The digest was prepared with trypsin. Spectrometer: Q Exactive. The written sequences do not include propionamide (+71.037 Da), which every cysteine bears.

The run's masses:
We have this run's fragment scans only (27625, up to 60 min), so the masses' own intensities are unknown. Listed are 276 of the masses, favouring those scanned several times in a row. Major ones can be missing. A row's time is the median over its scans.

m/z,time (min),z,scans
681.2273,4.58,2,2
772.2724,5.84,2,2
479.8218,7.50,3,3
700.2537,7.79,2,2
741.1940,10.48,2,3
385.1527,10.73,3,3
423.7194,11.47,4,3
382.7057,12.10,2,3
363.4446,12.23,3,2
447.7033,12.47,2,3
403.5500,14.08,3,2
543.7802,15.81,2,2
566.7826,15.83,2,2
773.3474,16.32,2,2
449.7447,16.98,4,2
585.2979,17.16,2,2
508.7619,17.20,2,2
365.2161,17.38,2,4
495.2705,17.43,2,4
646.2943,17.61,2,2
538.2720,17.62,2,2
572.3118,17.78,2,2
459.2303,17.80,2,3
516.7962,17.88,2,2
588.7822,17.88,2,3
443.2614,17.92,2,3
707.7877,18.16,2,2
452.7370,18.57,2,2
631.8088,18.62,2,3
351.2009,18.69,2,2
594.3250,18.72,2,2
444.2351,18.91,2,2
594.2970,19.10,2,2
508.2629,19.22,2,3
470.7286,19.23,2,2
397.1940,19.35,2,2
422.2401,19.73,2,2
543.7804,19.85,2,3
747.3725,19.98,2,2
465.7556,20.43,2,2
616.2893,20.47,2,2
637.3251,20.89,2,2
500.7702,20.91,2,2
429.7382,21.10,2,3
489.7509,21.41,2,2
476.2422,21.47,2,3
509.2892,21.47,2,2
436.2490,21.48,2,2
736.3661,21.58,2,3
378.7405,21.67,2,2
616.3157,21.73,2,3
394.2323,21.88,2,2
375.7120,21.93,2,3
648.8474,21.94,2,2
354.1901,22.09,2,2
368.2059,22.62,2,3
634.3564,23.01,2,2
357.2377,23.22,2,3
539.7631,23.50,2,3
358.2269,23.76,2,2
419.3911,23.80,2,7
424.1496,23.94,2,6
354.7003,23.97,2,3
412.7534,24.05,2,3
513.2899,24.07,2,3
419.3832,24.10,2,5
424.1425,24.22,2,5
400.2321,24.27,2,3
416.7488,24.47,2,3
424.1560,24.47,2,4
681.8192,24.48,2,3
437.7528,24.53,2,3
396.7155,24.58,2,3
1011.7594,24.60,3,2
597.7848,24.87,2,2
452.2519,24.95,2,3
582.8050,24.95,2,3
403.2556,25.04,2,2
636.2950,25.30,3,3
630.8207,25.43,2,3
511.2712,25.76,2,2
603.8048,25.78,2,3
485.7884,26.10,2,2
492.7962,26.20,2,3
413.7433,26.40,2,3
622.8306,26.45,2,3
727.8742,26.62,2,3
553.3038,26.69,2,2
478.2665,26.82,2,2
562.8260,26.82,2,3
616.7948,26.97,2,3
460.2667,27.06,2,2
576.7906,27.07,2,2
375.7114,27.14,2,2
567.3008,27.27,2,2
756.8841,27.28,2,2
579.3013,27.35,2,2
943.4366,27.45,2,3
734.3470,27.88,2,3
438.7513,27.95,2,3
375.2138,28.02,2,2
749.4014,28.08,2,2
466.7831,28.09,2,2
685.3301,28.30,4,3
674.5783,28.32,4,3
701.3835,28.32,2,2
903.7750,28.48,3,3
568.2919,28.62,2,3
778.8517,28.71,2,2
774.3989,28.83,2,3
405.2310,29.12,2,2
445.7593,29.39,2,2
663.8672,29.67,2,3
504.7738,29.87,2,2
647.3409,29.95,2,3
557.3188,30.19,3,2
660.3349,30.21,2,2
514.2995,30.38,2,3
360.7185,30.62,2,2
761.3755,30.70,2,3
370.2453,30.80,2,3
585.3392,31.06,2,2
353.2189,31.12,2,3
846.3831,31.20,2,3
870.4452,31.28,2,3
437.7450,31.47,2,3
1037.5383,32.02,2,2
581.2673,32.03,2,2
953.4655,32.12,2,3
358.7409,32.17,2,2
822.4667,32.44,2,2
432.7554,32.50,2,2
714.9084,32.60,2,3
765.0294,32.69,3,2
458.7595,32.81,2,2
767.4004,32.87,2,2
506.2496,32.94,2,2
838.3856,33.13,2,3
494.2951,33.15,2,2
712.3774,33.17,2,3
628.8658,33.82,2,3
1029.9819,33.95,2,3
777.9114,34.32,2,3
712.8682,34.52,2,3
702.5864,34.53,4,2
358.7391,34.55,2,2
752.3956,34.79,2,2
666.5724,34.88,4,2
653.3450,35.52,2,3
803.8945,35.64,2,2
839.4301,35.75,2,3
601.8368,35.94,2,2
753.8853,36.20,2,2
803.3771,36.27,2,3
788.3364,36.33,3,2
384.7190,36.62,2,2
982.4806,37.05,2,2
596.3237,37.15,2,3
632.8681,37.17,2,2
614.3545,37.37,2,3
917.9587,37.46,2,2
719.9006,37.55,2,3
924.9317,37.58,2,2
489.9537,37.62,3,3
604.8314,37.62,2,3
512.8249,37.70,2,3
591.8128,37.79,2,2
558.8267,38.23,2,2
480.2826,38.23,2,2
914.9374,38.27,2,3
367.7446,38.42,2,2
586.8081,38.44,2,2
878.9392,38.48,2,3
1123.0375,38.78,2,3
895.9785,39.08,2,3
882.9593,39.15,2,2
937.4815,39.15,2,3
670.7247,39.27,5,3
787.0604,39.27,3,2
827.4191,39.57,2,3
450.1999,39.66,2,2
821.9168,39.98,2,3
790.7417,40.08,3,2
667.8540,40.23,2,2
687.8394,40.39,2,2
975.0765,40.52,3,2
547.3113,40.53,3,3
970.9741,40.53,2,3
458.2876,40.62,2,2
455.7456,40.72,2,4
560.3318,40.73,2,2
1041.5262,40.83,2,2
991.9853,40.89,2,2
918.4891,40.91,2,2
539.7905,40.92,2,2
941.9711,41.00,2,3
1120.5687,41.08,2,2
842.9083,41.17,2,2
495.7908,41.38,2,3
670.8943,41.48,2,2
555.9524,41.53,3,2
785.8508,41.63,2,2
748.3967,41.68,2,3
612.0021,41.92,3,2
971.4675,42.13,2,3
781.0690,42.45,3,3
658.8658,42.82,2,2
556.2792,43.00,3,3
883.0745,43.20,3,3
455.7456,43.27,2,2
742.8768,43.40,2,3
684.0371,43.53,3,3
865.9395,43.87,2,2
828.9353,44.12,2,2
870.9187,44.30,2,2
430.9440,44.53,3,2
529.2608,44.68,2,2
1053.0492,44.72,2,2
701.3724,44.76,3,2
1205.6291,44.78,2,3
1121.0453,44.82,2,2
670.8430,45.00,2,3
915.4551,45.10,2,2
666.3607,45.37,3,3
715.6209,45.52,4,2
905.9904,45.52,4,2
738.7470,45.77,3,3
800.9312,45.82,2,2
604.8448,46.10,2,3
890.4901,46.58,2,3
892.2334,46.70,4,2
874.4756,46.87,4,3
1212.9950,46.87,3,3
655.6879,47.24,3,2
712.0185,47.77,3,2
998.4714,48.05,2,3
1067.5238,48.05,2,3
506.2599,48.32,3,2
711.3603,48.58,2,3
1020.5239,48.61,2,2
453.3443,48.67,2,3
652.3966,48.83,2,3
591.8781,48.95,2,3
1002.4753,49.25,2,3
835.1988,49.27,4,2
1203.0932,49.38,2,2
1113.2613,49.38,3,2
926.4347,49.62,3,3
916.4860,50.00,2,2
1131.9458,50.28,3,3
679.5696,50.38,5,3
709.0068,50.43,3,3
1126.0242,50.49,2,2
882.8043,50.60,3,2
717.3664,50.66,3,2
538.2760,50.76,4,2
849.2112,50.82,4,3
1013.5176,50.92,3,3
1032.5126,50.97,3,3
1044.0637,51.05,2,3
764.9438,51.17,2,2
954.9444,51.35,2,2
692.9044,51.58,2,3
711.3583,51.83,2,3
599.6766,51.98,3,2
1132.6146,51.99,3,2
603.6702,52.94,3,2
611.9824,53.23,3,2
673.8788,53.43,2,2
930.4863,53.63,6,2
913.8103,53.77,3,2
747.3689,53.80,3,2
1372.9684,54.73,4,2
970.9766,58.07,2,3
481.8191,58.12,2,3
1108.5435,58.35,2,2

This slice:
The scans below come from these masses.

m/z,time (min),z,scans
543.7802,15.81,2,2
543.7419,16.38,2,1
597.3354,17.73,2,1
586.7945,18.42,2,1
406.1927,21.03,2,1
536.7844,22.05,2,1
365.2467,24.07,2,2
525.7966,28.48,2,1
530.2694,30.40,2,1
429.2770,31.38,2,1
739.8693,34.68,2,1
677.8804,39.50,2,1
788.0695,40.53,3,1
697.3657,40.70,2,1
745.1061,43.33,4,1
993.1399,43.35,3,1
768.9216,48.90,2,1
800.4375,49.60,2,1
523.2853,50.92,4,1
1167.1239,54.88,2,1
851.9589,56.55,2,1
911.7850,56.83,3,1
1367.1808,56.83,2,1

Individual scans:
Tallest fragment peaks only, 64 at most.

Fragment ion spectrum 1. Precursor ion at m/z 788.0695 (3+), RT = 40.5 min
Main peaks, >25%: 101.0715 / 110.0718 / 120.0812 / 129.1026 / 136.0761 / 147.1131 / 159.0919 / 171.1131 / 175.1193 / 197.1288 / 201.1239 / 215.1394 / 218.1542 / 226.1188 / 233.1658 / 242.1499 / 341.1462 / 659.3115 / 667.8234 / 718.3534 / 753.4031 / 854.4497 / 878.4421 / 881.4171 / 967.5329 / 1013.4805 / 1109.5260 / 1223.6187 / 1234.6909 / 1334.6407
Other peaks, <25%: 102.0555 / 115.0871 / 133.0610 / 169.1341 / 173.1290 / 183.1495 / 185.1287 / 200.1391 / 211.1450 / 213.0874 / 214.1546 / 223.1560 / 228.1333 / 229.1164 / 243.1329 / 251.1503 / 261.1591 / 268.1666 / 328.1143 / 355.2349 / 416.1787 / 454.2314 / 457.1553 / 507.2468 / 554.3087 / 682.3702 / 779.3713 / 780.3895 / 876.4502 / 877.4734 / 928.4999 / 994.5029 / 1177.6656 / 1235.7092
Interpretation: IGAPDDESTELGPLITAQHLER
Posterior probability: 0.99
Peak assignments:
175.1193 y1 +R
554.3087 y4 +HLE
682.3702 y5 +Q
753.4031 y6 +A
854.4497 y7 +T
967.5329 y8 +I
1177.6656 y10 +PL
1234.6909 y11 +G
171.1131 b2 +IG
242.1499 b3 +A
454.2314 b5 +PD
214.1546 a3
226.1188 int. GAP
268.1666 int. LGP
328.1143 int. PDD
341.1462 int. GAPD
457.1553 int. PDDE
101.0715 imm. Q
102.0555 imm. E
110.0718 imm. H

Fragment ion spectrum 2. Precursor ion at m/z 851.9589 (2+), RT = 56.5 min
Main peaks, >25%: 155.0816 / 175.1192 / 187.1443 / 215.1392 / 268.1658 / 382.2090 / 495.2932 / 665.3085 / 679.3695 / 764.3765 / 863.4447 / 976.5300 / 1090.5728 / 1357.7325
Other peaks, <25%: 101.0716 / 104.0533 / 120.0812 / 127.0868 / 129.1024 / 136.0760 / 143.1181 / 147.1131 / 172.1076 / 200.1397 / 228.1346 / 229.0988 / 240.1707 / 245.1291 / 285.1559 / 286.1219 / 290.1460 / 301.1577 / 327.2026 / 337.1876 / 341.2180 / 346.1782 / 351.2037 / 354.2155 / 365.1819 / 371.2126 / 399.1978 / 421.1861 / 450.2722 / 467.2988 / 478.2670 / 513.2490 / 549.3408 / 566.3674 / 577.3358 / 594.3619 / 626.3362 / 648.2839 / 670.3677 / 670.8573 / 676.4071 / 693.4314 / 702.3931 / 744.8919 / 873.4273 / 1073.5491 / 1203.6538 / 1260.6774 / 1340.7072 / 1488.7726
Interpretation: TLMPGLNLVVPFMDR
Posterior probability: 0.65
Next best: TLMPGLNIVVPFMDR (prob. 0.35)
Mass alone cannot separate the I and L versions.
Peak assignments for the leading candidate:
175.1192 y1 +R
290.1460 y2 +D
421.1861 y3 +M
665.3085 y5 +PF
764.3765 y6 +V
863.4447 y7 +V
976.5300 y8 +L
1090.5728 y9 +N
1203.6538 y10 +L
1260.6774 y11 +G
1357.7325 y12 +P
679.3695 y12^2+
1488.7726 y13 +M
744.8919 y13^2+
215.1392 b2 +TL
346.1782 b3 +M
648.2839 y5-NH3
1073.5491 y9-NH3
1340.7072 y12-NH3
670.3677 y12-H2O^2+
670.8573 y12-NH3^2+
187.1443 a2
127.0868 int. PG-CO
155.0816 int. PG
200.1397 int. LN-CO
228.1346 int. LN
229.0988 int. MP
245.1291 int. PF
268.1658 int. PGL
285.1559 int. GLN
286.1219 int. MPG
327.2026 int. NLV
341.2180 int. LNL
382.2090 int. PGLN
495.2932 int. PGLNL
594.3619 int. PGLNLV
104.0533 imm. M
120.0812 imm. F

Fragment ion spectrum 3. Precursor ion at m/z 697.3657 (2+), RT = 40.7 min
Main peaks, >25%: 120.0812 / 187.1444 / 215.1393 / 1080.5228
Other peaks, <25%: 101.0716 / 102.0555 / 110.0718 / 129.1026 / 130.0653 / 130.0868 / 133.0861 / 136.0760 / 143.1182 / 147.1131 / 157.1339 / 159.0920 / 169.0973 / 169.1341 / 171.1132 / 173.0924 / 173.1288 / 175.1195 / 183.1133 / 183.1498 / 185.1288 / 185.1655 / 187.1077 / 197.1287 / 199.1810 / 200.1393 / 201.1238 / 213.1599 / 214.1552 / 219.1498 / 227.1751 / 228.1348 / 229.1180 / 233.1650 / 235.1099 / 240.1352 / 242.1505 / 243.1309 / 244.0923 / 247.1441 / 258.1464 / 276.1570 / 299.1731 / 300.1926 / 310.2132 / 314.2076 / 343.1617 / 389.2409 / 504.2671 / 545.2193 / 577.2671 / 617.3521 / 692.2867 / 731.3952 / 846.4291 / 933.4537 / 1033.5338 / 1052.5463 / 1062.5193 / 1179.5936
Interpretation: TLVFSDNLDLEK
Posterior probability: 0.99
Peak assignments:
147.1131 y1 +K
276.1570 y2 +E
389.2409 y3 +L
504.2671 y4 +D
617.3521 y5 +L
731.3952 y6 +N
846.4291 y7 +D
933.4537 y8 +S
1080.5228 y9 +F
1179.5936 y10 +V
215.1393 b2 +TL
314.2076 b3 +V
129.1026 y1-H2O
130.0868 y1-NH3
258.1464 y2-H2O
1062.5193 y9-H2O
197.1287 b2-H2O
187.1444 a2
185.1655 int. LV-CO
200.1393 int. NL-CO
201.1238 int. LD-CO
213.1599 int. LV
219.1498 int. VF-CO
228.1348 int. NL
229.1180 int. LD
235.1099 int. FS
247.1441 int. VF
343.1617 int. DNL
102.0555 imm. E
120.0812 imm. F

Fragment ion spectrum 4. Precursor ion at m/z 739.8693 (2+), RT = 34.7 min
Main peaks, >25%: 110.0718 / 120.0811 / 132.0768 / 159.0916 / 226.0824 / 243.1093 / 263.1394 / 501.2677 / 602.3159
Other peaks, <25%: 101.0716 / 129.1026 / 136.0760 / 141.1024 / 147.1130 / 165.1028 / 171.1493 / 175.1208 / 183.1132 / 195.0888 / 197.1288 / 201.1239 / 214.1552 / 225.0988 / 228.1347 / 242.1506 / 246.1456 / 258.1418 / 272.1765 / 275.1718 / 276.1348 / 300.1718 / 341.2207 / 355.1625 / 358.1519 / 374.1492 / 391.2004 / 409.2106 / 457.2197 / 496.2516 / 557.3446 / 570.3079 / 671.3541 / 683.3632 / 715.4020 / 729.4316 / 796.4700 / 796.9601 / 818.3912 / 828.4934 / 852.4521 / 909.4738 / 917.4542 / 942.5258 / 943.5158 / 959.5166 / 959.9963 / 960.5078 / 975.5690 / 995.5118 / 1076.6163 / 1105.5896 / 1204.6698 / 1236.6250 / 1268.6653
Interpretation: NQMYNLLTPEQK
Posterior probability: 0.99
Peak assignments:
147.1130 y1 +K
275.1718 y2 +Q
501.2677 y4 +PE
602.3159 y5 +T
715.4020 y6 +L
942.5258 y8 +NL
1105.5896 y9 +Y
1236.6250 y10 +M
243.1093 b2 +NQ
374.1492 b3 +M
129.1026 y1-H2O
258.1418 y2-NH3
225.0988 b2-H2O
226.0824 b2-NH3
341.2207 int. NLL
355.1625 int. PEQ
391.2004 int. YNL
101.0716 imm. Q
136.0760 imm. Y

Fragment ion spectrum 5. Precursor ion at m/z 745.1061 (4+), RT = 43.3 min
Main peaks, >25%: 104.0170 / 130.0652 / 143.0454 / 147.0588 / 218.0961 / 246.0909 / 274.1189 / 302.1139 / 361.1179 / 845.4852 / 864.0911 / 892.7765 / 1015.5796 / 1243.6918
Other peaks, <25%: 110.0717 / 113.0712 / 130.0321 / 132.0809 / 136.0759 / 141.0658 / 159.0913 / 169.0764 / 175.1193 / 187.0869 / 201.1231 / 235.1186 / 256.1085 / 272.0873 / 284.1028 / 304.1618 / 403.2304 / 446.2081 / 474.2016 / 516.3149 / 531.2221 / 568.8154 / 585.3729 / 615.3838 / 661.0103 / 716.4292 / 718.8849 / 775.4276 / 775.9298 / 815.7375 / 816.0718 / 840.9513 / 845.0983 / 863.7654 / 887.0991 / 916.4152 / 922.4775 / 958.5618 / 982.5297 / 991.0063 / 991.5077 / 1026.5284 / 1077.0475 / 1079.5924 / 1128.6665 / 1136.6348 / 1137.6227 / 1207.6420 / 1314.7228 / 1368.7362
Interpretation: DWSGSYETAHYMLGTAAGPHPYPTIVR
Posterior probability: 0.99
Peak assignments:
175.1193 y1 +R
585.3729 y5
845.4852 y7 +PY
982.5297 y8 +H
1079.5924 y9 +P
1136.6348 y10 +G
568.8154 y10^2+
1207.6420 y11 +A
403.2304 y11^3+
718.8849 y14^2+ +GTA
775.4276 y15^2+ +L
840.9513 y16^2+ +M
922.4775 y17^2+ +Y
991.0063 y18^2+ +H
661.0103 y18^3+
1026.5284 y19^2+ +A
1077.0475 y20^2+ +T
815.7375 y22^3+ +YE
863.7654 y24^3+ +GS
892.7765 y25^3+ +S
302.1139 b2 +DW
284.1028 b2-H2O
274.1189 a2
235.1186 int. PH
110.0717 imm. H
136.0759 imm. Y
159.0913 imm. W
775.9298 y15^2+ isotope
816.0718 y22^3+ isotope
991.5077 y18^2+ isotope

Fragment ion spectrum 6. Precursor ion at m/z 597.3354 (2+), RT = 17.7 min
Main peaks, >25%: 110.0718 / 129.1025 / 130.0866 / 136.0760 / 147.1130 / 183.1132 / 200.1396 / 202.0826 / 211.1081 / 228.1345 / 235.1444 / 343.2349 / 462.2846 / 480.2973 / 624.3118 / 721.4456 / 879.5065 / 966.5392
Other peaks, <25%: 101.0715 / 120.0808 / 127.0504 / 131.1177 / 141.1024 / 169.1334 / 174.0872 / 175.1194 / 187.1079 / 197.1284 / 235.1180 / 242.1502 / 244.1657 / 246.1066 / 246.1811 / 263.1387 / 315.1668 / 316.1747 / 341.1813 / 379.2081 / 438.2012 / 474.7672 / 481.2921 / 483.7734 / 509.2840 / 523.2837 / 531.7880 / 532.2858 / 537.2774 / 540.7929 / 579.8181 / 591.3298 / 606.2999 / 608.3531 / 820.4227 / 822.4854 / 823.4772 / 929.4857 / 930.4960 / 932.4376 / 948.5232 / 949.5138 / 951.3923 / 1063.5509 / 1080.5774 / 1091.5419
Interpretation: no confident match

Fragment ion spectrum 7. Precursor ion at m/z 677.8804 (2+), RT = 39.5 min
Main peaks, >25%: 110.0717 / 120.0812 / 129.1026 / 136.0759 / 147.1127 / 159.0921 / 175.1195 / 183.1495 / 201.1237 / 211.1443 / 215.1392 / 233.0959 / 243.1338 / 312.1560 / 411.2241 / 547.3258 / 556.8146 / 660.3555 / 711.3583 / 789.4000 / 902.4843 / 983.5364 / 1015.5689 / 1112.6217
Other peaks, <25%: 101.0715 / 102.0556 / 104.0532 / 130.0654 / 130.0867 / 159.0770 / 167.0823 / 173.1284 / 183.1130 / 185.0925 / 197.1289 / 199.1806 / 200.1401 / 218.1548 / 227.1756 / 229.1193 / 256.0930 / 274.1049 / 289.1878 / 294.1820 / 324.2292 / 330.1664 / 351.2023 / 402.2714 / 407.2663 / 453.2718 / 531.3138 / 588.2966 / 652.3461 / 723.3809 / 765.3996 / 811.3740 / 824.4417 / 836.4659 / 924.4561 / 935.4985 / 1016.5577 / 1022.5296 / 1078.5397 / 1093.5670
Interpretation: LEPLIEEEIAAK
Posterior probability: 0.99
Peak assignments:
147.1127 y1 +K
289.1878 y3 +AA
402.2714 y4 +I
531.3138 y5 +E
660.3555 y6 +E
789.4000 y7 +E
902.4843 y8 +I
1015.5689 y9 +L
1112.6217 y10 +P
556.8146 y10^2+
243.1338 b2 +LE
453.2718 b4 +PL
824.4417 b7 +IEE
129.1026 y1-H2O
130.0867 y1-NH3
200.1401 y2-H2O
201.1237 y2-NH3
215.1392 a2
324.2292 int. PLI
711.3583 int. PLIEEE
102.0556 imm. E
Likely also present: ASDVFLAVQSYR [z=2] - b2 159.0770, y1 175.1195, b3 274.1049, y5 652.3461, y6 723.3809, y7 836.4659, y8 983.5364

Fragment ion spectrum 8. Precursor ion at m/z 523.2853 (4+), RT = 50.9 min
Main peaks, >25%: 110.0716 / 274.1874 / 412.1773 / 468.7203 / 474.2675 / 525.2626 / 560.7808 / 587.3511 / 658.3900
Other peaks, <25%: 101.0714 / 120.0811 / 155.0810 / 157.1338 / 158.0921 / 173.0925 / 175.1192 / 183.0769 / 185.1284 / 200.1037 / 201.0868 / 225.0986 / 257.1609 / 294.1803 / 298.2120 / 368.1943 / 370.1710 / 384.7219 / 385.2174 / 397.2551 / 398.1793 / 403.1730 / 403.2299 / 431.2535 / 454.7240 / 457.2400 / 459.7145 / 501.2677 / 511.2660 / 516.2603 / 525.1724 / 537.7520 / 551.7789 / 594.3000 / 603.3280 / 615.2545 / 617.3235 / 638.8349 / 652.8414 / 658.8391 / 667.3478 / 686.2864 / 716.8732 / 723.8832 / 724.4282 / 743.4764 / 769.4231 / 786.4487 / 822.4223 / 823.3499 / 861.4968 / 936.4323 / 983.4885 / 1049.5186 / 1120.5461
Interpretation: HSFNEAHILAIAQAIAEVR
Posterior probability: 0.99
Peak assignments:
175.1192 y1 +R
274.1874 y2 +V
403.2299 y3 +E
474.2675 y4 +A
587.3511 y5 +I
294.1803 y5^2+
658.3900 y6 +A
786.4487 y7 +Q
225.0986 b2 +HS
615.2545 b5 +FNE
686.2864 b6 +A
823.3499 b7 +H
412.1773 b7^2+
936.4323 b8 +I
468.7203 b8^2+
1049.5186 b9 +L
525.2626 b9^2+
1120.5461 b10 +A
560.7808 b10^2+
617.3235 b11^2+ +I
652.8414 b12^2+ +A
716.8732 b13^2+ +Q
158.0921 y1-NH3
257.1609 y2-NH3
385.2174 y3-H2O
457.2400 y4-NH3
769.4231 y7-NH3
384.7219 y7-H2O^2+
403.1730 b7-H2O^2+
459.7145 b8-H2O^2+
516.2603 b9-H2O^2+
551.7789 b10-H2O^2+
157.1338 int. LA-CO
173.0925 int. EA-CO
183.0769 int. EA-H2O
185.1284 int. LA
200.1037 int. AQ
201.0868 int. EA
298.2120 int. ILA
101.0714 imm. Q
110.0716 imm. H
120.0811 imm. F

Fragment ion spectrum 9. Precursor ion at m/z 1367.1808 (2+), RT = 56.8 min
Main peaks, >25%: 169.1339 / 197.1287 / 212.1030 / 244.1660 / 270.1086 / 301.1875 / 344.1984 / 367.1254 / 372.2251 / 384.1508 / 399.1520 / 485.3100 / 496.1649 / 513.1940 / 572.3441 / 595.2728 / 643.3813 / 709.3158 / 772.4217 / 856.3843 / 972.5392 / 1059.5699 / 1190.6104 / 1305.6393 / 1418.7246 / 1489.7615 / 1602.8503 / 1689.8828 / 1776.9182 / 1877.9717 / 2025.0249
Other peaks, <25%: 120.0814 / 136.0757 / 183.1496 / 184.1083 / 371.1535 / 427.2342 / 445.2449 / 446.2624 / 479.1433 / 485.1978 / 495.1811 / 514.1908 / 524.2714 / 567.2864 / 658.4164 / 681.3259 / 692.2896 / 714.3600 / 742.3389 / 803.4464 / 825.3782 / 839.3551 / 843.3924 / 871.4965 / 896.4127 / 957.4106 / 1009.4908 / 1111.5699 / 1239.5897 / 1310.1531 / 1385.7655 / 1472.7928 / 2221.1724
Interpretation: NPGDEPVFTSSLALDMSTVEASLAGPK
Posterior probability: 0.90
Peak assignments:
244.1660 y2 +PK
301.1875 y3 +G
372.2251 y4 +A
485.3100 y5 +L
572.3441 y6 +S
643.3813 y7 +A
772.4217 y8 +E
871.4965 y9 +V
972.5392 y10 +T
1059.5699 y11 +S
1190.6104 y12 +M
1305.6393 y13 +D
1418.7246 y14 +L
1489.7615 y15 +A
1602.8503 y16 +L
1689.8828 y17 +S
1776.9182 y18 +S
1877.9717 y19 +T
2025.0249 y20 +F
2221.1724 y22 +PV
1310.1531 y26^2+
212.1030 b2 +NP
384.1508 b4 +GD
513.1940 b5 +E
709.3158 b7 +PV
856.3843 b8 +F
367.1254 b4-NH3
495.1811 b5-H2O
496.1649 b5-NH3
692.2896 b7-NH3
839.3551 b8-NH3
184.1083 a2
485.1978 a5
681.3259 a7
169.1339 int. PV-CO
197.1287 int. PV
270.1086 int. PGD
344.1984 int. PVF
399.1520 int. PGDE
445.2449 int. PVFT
595.2728 int. PGDEPV
120.0814 imm. F
Likely also present: ISEETHQALTELSQNAGYPITETLSGSGDLAQVLVDAIK [z=3] - y4 446.2624, y6 658.4164, b7 825.3782, b8 896.4127, b11 1239.5897, y14 1385.7655, y15 1472.7928

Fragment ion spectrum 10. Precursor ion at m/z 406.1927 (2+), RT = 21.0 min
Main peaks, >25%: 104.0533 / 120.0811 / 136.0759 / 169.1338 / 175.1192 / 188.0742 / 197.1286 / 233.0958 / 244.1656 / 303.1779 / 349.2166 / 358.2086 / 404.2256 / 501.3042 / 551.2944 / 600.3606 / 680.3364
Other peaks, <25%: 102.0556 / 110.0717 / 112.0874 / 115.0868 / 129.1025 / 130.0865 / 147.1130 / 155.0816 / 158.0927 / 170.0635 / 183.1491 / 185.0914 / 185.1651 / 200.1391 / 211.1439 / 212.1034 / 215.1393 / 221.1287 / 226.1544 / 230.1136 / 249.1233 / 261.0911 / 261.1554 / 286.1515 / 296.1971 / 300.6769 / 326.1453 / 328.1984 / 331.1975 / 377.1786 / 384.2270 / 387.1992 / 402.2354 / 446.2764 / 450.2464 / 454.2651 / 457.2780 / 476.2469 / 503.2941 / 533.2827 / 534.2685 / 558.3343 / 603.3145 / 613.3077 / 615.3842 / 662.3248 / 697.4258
Interpretation: MEFTGAR
Posterior probability: 0.99
Peak assignments:
175.1192 y1 +R
303.1779 y3 +GA
404.2256 y4 +T
551.2944 y5 +F
680.3364 y6 +E
261.0911 b2 +ME
158.0927 y1-NH3
286.1515 y3-NH3
387.1992 y4-NH3
533.2827 y5-H2O
534.2685 y5-NH3
662.3248 y6-H2O
233.0958 a2
212.1034 int. TGA-H2O
230.1136 int. TGA
102.0556 imm. E
104.0533 imm. M
112.0874 imm. R-NH3
120.0811 imm. F

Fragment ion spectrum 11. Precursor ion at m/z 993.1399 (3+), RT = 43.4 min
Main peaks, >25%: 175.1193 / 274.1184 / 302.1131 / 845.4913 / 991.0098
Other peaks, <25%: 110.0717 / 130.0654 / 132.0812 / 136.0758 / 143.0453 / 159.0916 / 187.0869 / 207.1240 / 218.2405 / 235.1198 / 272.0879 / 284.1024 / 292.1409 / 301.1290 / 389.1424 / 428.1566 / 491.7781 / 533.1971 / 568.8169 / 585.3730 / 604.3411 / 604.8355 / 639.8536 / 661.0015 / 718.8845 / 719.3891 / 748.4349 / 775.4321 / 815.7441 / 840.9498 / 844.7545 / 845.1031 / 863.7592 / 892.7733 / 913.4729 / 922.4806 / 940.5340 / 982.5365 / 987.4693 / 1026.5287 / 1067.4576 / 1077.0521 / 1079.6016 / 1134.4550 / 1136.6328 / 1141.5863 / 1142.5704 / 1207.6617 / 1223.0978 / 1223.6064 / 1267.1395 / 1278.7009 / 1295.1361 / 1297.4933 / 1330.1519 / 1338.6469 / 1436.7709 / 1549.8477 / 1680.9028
Same neutral mass as scan 5, at another charge and at about the same time. The peaks in common include that scan's y15^2+, y16^2+, y17^2+, y18^2+, y19^2+, y20^2+, y24^3+ and y25^3+.
Interpretation: DWSGSYETAHYMLGTAAGPHPYPTIVR
Posterior probability: 0.99
Peak assignments:
175.1193 y1 +R
585.3730 y5
748.4349 y6 +Y
845.4913 y7 +P
982.5365 y8 +H
491.7781 y8^2+
1079.6016 y9 +P
1136.6328 y10 +G
568.8169 y10^2+
1207.6617 y11 +A
604.3411 y11^2+
1278.7009 y12 +A
639.8536 y12^2+
1436.7709 y14 +GT
718.8845 y14^2+
1549.8477 y15 +L
775.4321 y15^2+
1680.9028 y16 +M
840.9498 y16^2+
922.4806 y17^2+ +Y
991.0098 y18^2+ +H
1026.5287 y19^2+ +A
1077.0521 y20^2+ +T
1141.5863 y21^2+ +E
1223.0978 y22^2+ +Y
1295.1361 y24^2+ +GS
863.7592 y24^3+
1338.6469 y25^2+ +S
892.7733 y25^3+
302.1131 b2 +DW
389.1424 b3 +S
533.1971 b5 +GS
1134.4550 b10
913.4729 y17-H2O^2+
1330.1519 y25-NH3^2+
284.1024 b2-H2O
428.1566 b4-H2O
274.1184 a2
987.4693 parent-NH3^3+
207.1240 int. PH-CO
235.1198 int. PH
292.1409 int. GPH
301.1290 int. HY
110.0717 imm. H
136.0758 imm. Y
159.0916 imm. W
719.3891 y14^2+ isotope
1223.6064 y22^2+ isotope

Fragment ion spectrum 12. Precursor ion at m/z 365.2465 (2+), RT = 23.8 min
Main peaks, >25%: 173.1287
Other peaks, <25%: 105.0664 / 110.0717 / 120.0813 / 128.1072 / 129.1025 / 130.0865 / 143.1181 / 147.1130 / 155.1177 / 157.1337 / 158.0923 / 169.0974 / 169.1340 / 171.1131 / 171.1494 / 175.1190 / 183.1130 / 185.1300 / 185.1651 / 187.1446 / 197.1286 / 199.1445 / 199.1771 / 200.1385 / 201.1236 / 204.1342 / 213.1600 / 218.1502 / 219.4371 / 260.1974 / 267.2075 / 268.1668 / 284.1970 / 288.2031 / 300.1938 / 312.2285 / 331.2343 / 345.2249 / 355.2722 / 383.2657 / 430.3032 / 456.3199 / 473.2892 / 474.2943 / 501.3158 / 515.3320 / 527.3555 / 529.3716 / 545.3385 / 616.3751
Interpretation: SIVVLAK
Posterior probability: 0.85
Next best: none of these (prob. 0.15)
Peak assignments:
147.1130 y1 +K
218.1502 y2 +A
331.2343 y3 +L
430.3032 y4 +V
529.3716 y5 +V
201.1236 b2 +SI
300.1938 b3 +V
129.1025 y1-H2O
130.0865 y1-NH3
200.1385 y2-H2O
183.1130 b2-H2O
173.1287 a2
157.1337 int. LA-CO
171.1494 int. VV-CO
185.1300 int. LA
185.1651 int. IV-CO
199.1445 int. VV
213.1600 int. IV
284.1970 int. VLA
312.2285 int. IVV
383.2657 int. VVLA

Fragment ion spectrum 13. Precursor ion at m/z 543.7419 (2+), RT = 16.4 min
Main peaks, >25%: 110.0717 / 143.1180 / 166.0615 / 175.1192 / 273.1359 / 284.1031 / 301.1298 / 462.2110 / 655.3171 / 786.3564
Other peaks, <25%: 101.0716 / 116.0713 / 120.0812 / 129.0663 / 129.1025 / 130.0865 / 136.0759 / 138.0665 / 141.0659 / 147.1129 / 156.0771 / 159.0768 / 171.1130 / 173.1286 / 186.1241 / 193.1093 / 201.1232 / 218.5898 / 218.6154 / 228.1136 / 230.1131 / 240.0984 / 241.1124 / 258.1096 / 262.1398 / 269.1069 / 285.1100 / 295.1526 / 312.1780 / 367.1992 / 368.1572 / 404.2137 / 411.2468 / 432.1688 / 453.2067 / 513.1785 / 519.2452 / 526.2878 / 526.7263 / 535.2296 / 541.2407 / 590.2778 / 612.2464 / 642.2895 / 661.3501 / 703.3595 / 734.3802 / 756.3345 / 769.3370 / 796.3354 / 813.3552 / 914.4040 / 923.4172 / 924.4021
Interpretation: YHMEDVHR
Posterior probability: 0.99
Peak assignments:
175.1192 y1 +R
312.1780 y2 +H
411.2468 y3 +V
655.3171 y5 +ED
786.3564 y6 +M
923.4172 y7 +H
462.2110 y7^2+
301.1298 b2 +YH
432.1688 b3 +M
295.1526 y2-NH3
769.3370 y6-NH3
453.2067 y7-H2O^2+
273.1359 a2
535.2296 parent-NH3^2+
241.1124 int. HM-CO
269.1069 int. HM
513.1785 int. HMED
110.0717 imm. H
136.0759 imm. Y

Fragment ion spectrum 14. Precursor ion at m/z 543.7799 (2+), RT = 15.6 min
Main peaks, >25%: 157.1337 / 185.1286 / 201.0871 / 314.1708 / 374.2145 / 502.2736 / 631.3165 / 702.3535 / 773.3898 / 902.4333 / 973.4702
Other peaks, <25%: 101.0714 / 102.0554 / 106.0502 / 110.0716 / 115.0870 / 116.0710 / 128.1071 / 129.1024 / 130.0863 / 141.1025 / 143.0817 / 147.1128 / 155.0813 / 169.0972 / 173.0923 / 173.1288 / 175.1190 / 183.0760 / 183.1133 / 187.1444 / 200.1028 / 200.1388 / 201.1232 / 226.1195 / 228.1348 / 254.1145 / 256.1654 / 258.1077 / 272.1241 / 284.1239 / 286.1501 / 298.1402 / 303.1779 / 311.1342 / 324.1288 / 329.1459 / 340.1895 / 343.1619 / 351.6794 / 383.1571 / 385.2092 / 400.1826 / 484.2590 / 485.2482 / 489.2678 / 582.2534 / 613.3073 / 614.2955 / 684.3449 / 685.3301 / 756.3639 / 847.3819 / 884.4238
Interpretation: LAEAAEQAQR
Posterior probability: 0.99
Peak assignments:
175.1190 y1 +R
303.1779 y2 +Q
374.2145 y3 +A
502.2736 y4 +Q
631.3165 y5 +E
702.3535 y6 +A
351.6794 y6^2+
773.3898 y7 +A
902.4333 y8 +E
973.4702 y9 +A
185.1286 b2 +LA
314.1708 b3 +E
385.2092 b4 +A
286.1501 y2-NH3
485.2482 y4-NH3
613.3073 y5-H2O
614.2955 y5-NH3
684.3449 y6-H2O
685.3301 y6-NH3
756.3639 y7-NH3
884.4238 y8-H2O
157.1337 a2
115.0870 int. AA-CO
143.0817 int. AA
173.0923 int. AE-CO
183.0760 int. AE-H2O
200.1028 int. QA
201.0871 int. AE
254.1145 int. AEA-H2O
258.1077 int. EQ
272.1241 int. AEA
311.1342 int. AEQ-H2O
329.1459 int. AEQ
343.1619 int. AEAA
400.1826 int. AAEQ
101.0714 imm. Q
102.0554 imm. E

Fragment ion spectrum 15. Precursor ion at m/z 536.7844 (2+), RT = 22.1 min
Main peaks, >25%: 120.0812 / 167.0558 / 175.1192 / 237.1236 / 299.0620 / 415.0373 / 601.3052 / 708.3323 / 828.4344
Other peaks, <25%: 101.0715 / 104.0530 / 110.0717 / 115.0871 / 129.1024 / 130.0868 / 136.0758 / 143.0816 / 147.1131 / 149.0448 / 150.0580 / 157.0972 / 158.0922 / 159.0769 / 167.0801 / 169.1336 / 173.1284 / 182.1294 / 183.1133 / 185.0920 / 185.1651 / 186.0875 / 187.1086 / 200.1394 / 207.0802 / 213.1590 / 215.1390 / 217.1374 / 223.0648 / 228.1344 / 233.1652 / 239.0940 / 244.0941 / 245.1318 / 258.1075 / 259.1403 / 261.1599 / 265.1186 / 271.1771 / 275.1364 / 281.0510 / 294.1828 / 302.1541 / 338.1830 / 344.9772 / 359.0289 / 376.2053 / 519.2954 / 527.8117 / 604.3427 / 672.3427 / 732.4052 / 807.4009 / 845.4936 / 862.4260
Interpretation: LMGVAPTGNGR
Posterior probability: 0.99
Peak assignments:
175.1192 y1 +R
601.3052 y6
672.3427 y7 +A
828.4344 y9 +GV
245.1318 b2 +LM
302.1541 b3 +G
158.0922 y1-NH3
217.1374 a2
104.0530 imm. M

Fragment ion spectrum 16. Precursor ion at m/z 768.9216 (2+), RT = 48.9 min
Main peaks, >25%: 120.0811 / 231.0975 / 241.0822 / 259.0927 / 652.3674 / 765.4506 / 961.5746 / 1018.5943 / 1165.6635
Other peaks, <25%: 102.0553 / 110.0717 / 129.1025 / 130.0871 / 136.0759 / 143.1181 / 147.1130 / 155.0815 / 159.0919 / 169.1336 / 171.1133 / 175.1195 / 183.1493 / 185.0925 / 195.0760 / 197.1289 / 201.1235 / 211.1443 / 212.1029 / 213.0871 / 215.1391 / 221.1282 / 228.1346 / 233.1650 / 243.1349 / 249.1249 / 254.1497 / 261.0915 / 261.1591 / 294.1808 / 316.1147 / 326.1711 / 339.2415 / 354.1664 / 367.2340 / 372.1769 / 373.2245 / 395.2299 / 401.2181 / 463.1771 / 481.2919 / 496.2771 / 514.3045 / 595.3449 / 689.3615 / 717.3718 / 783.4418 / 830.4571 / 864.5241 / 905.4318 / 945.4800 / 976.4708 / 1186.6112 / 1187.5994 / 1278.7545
Interpretation: EEIFGPVIGVTTFK
Posterior probability: 0.99
Peak assignments:
147.1130 y1 +K
294.1808 y2 +F
395.2299 y3 +T
496.2771 y4 +T
595.3449 y5 +V
652.3674 y6 +G
765.4506 y7 +I
864.5241 y8 +V
961.5746 y9 +P
481.2919 y9^2+
1018.5943 y10 +G
1165.6635 y11 +F
1278.7545 y12 +I
259.0927 b2 +EE
372.1769 b3 +I
129.1025 y1-H2O
130.0871 y1-NH3
241.0822 b2-H2O
354.1664 b3-H2O
102.0553 a1
231.0975 a2
143.1181 int. IG-CO
155.0815 int. GP
169.1336 int. PV-CO
171.1133 int. IG
197.1289 int. PV
201.1235 int. VT
215.1391 int. EI-CO
221.1282 int. TF-CO
233.1650 int. IF-CO
243.1349 int. EI
249.1249 int. TF
254.1497 int. GPV
261.1591 int. IF
367.2340 int. GPVI
401.2181 int. FGPV
120.0811 imm. F

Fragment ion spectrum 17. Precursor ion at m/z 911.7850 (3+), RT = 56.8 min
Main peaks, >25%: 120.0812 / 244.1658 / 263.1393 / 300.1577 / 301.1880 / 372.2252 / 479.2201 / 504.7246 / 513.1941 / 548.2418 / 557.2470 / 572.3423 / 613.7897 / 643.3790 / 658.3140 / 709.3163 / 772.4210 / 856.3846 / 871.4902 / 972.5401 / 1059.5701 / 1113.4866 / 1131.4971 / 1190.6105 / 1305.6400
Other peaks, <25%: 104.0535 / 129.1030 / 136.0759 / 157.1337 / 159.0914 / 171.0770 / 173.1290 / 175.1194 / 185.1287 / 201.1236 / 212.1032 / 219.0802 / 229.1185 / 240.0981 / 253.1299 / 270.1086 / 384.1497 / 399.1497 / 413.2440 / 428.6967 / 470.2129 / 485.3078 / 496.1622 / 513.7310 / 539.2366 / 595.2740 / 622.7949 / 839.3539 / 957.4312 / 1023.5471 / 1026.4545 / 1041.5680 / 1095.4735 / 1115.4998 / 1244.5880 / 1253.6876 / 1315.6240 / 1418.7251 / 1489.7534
The same neutral mass as scan 9, in a different charge state and at about the same time. Shared peaks include scan 9's y8, y9, y10, y11, y12, y13, y14 and y15.
Interpretation: NPGDEPVFTSSLALDMSTVEASLAGPK
Posterior probability: 0.90
Next best: PNGDEPVFTSSLALDMSTVEASLAGPK (prob. 0.10)
The order of two neighbouring residues is in doubt.
Peak assignments for the leading candidate:
244.1658 y2 +PK
301.1880 y3 +G
372.2252 y4 +A
485.3078 y5 +L
572.3423 y6 +S
643.3790 y7 +A
772.4210 y8 +E
871.4902 y9 +V
972.5401 y10 +T
1059.5701 y11 +S
1190.6105 y12 +M
1305.6400 y13 +D
1418.7251 y14 +L
1489.7534 y15 +A
212.1032 b2 +NP
384.1497 b4 +GD
513.1941 b5 +E
709.3163 b7 +PV
856.3846 b8 +F
957.4312 b9 +T
1131.4971 b11 +SS
1244.5880 b12 +L
1315.6240 b13 +A
129.1030 y1-H2O
1041.5680 y11-H2O
839.3539 b8-NH3
1026.4545 b10-H2O
1113.4866 b11-H2O
157.1337 int. LA-CO
173.1290 int. SL-CO
185.1287 int. LA
201.1236 int. SL
219.0802 int. MS
229.1185 int. LD
270.1086 int. PGD
300.1577 int. ALD
399.1497 int. PGDE
595.2740 int. PGDEPV
104.0535 imm. M
120.0812 imm. F

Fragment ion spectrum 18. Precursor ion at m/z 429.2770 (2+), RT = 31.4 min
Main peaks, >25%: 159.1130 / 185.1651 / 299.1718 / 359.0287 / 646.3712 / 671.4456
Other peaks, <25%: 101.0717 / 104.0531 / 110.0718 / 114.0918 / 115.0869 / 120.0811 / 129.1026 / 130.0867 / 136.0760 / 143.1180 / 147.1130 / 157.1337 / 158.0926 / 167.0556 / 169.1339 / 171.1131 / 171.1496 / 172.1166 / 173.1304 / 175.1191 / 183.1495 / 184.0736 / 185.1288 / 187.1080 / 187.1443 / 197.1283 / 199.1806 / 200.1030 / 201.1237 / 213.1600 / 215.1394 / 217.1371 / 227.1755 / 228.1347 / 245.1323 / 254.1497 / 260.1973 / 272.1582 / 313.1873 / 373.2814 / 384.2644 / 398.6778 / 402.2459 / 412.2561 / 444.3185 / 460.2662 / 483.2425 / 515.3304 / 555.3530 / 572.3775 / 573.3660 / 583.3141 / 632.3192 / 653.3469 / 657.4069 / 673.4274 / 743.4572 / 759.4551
Interpretation: SVVQAILK
Posterior probability: 0.99
Peak assignments:
147.1130 y1 +K
260.1973 y2 +L
373.2814 y3 +I
444.3185 y4 +A
572.3775 y5 +Q
671.4456 y6 +V
187.1080 b2 +SV
129.1026 y1-H2O
130.0867 y1-NH3
555.3530 y5-NH3
159.1130 a2
299.1718 int. VQA
313.1873 int. QAI
412.2561 int. VQAI
101.0717 imm. Q

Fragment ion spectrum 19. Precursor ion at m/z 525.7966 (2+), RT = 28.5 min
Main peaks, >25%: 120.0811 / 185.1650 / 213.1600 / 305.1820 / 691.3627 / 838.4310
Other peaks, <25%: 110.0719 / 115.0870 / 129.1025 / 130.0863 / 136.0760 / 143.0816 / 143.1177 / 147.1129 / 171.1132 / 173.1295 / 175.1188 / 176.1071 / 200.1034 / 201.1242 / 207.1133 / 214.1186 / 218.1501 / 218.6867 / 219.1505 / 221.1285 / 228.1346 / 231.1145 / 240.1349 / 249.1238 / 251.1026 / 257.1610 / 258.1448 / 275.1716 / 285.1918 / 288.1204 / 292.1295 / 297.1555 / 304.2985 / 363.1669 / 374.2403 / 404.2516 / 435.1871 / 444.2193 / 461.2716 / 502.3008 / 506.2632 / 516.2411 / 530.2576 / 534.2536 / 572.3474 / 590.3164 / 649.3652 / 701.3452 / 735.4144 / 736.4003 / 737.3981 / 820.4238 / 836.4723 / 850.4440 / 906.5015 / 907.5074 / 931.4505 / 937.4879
Interpretation: LVFTEGVSAK
Posterior probability: 0.99
Peak assignments:
147.1129 y1 +K
218.1501 y2 +A
305.1820 y3 +S
404.2516 y4 +V
691.3627 y7 +TEG
838.4310 y8 +F
213.1600 b2 +LV
461.2716 b4 +FT
590.3164 b5 +E
129.1025 y1-H2O
130.0863 y1-NH3
201.1242 y2-NH3
820.4238 y8-H2O
185.1650 a2
221.1285 int. FT-CO
231.1145 int. FT-H2O
240.1349 int. VSA-H2O
249.1238 int. FT
258.1448 int. VSA
288.1204 int. TEG
435.1871 int. FTEG
120.0811 imm. F

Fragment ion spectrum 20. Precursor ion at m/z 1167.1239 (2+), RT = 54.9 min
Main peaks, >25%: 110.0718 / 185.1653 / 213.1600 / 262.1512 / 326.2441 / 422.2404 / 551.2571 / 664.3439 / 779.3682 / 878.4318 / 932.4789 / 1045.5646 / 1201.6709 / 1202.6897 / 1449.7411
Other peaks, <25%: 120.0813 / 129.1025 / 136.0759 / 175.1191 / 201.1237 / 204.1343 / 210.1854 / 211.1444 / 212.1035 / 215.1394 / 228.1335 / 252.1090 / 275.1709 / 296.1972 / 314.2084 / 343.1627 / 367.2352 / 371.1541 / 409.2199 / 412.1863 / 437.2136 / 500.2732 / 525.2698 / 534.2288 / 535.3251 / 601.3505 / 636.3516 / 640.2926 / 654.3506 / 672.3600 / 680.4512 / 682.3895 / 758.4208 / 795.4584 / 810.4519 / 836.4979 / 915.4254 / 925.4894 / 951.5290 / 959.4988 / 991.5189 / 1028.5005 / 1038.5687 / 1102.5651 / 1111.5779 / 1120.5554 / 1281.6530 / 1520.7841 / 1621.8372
Interpretation: LVLVTDATAPAGADIDQFIFAGK
Posterior probability: 0.99
Peak assignments:
204.1343 y2 +GK
275.1709 y3 +A
422.2404 y4 +F
535.3251 y5 +I
682.3895 y6 +F
810.4519 y7 +Q
925.4894 y8 +D
1038.5687 y9 +I
1281.6530 y12 +GAD
1449.7411 y14 +PA
1520.7841 y15 +A
1621.8372 y16 +T
213.1600 b2 +LV
326.2441 b3 +L
129.1025 y1-H2O
795.4584 b8-H2O
185.1653 a2
296.1972 int. LVT-H2O
314.2084 int. LVT
412.1863 int. PAGAD
525.2698 int. PAGADI
120.0813 imm. F

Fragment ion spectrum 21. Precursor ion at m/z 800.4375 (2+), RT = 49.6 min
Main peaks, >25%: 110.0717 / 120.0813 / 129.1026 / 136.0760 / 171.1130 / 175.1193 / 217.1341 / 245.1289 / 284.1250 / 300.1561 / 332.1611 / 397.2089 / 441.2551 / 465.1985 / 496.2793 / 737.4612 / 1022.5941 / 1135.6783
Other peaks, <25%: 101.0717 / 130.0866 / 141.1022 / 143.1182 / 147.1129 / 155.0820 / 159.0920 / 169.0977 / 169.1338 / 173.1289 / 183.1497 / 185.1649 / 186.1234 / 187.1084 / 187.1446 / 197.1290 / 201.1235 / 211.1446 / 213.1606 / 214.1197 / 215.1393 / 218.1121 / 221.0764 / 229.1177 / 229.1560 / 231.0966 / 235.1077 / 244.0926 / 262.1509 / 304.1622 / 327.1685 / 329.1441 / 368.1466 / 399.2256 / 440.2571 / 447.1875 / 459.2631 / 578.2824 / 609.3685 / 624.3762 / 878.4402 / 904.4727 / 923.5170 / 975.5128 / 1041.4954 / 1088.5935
Interpretation: GLEVKPGELVIPFSD
Posterior probability: 0.99
Peak assignments:
221.0764 y2 +SD
368.1466 y3 +F
465.1985 y4 +P
578.2824 y5 +I
171.1130 b2 +GL
300.1561 b3 +E
399.2256 b4 +V
624.3762 b6 +KP
923.5170 b9 +GEL
1022.5941 b10 +V
1135.6783 b11 +I
447.1875 y4-H2O
397.2089 b8-NH3^2+
143.1182 a2
284.1250 int. PGE
332.1611 int. PFS
496.2793 int. PGELV
120.0813 imm. F

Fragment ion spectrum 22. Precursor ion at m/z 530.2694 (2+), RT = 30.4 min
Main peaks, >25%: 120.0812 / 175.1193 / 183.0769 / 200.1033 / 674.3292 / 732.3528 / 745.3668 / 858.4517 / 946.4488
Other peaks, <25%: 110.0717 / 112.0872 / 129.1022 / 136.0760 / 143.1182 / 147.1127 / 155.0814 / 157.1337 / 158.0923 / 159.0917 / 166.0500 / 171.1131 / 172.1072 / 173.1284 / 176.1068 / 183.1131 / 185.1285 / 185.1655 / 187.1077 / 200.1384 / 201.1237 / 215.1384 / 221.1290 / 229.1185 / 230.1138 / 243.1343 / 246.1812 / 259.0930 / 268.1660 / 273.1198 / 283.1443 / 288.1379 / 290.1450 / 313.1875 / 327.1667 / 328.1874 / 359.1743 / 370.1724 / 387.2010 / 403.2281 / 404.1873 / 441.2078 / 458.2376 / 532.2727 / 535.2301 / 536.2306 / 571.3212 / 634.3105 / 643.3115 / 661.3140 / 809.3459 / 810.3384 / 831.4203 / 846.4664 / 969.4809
Interpretation: IDVAEELDR
Posterior probability: 0.99
Peak assignments:
175.1193 y1 +R
290.1450 y2 +D
403.2281 y3 +L
532.2727 y4 +E
661.3140 y5 +E
732.3528 y6 +A
831.4203 y7 +V
946.4488 y8 +D
229.1185 b2 +ID
328.1874 b3 +V
158.0923 y1-NH3
273.1198 y2-NH3
643.3115 y5-H2O
201.1237 a2
112.0872 imm. R-NH3

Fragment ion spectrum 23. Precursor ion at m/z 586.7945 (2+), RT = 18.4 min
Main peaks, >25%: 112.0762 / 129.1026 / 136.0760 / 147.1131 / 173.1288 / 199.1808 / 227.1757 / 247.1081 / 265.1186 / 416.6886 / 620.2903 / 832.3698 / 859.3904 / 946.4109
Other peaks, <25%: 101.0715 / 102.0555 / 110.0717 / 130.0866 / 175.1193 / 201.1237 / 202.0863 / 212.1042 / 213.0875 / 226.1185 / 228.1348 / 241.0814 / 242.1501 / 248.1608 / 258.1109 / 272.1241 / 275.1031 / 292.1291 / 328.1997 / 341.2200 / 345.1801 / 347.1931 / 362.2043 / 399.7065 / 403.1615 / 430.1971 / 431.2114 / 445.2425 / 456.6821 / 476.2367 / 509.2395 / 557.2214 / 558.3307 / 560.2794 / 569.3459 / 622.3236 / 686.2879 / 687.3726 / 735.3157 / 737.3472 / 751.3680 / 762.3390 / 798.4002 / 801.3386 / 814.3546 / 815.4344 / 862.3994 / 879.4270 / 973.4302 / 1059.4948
Interpretation: IINPDGSEAEK
Posterior probability: 0.99
Peak assignments:
147.1131 y1 +K
347.1931 y3 +AE
476.2367 y4 +E
620.2903 y6 +GS
735.3157 y7 +D
832.3698 y8 +P
416.6886 y8^2+
946.4109 y9 +N
1059.4948 y10 +I
227.1757 b2 +II
341.2200 b3 +N
129.1026 y1-H2O
130.0866 y1-NH3
814.3546 y8-H2O
879.4270 b9-H2O
199.1808 a2
557.2214 int. PDGSEA
102.0555 imm. E
Likely also present: EYQELM[Oxidation]NTK [z=2] - y2 248.1608, y3 362.2043, y4 509.2395, y5 622.3236, y6 751.3680

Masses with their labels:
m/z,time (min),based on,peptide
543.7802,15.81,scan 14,LAEAAEQAQR
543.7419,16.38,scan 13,YHMEDVHR
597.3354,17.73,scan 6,not assigned
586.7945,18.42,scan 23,IINPDGSEAEK
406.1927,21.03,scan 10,MEFTGAR
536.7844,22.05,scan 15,LMGVAPTGNGR
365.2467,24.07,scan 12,SIVVLAK
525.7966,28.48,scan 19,LVFTEGVSAK
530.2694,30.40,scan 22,IDVAEELDR
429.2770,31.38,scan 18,SVVQAILK
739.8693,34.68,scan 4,NQMYNLLTPEQK
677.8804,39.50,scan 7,LEPLIEEEIAAK
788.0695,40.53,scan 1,IGAPDDESTELGPLITAQHLER
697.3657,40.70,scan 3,TLVFSDNLDLEK
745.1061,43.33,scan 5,DWSGSYETAHYMLGTAAGPHPYPTIVR
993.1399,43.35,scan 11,DWSGSYETAHYMLGTAAGPHPYPTIVR
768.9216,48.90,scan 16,EEIFGPVIGVTTFK
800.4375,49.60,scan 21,GLEVKPGELVIPFSD
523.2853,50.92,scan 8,HSFNEAHILAIAQAIAEVR
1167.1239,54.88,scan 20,LVLVTDATAPAGADIDQFIFAGK
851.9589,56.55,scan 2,TLMPGLNLVVPFMDR (I or L uncertain)
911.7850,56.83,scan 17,NPGDEPVFTSSLALDMSTVEASLAGPK
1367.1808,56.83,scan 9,NPGDEPVFTSSLALDMSTVEASLAGPK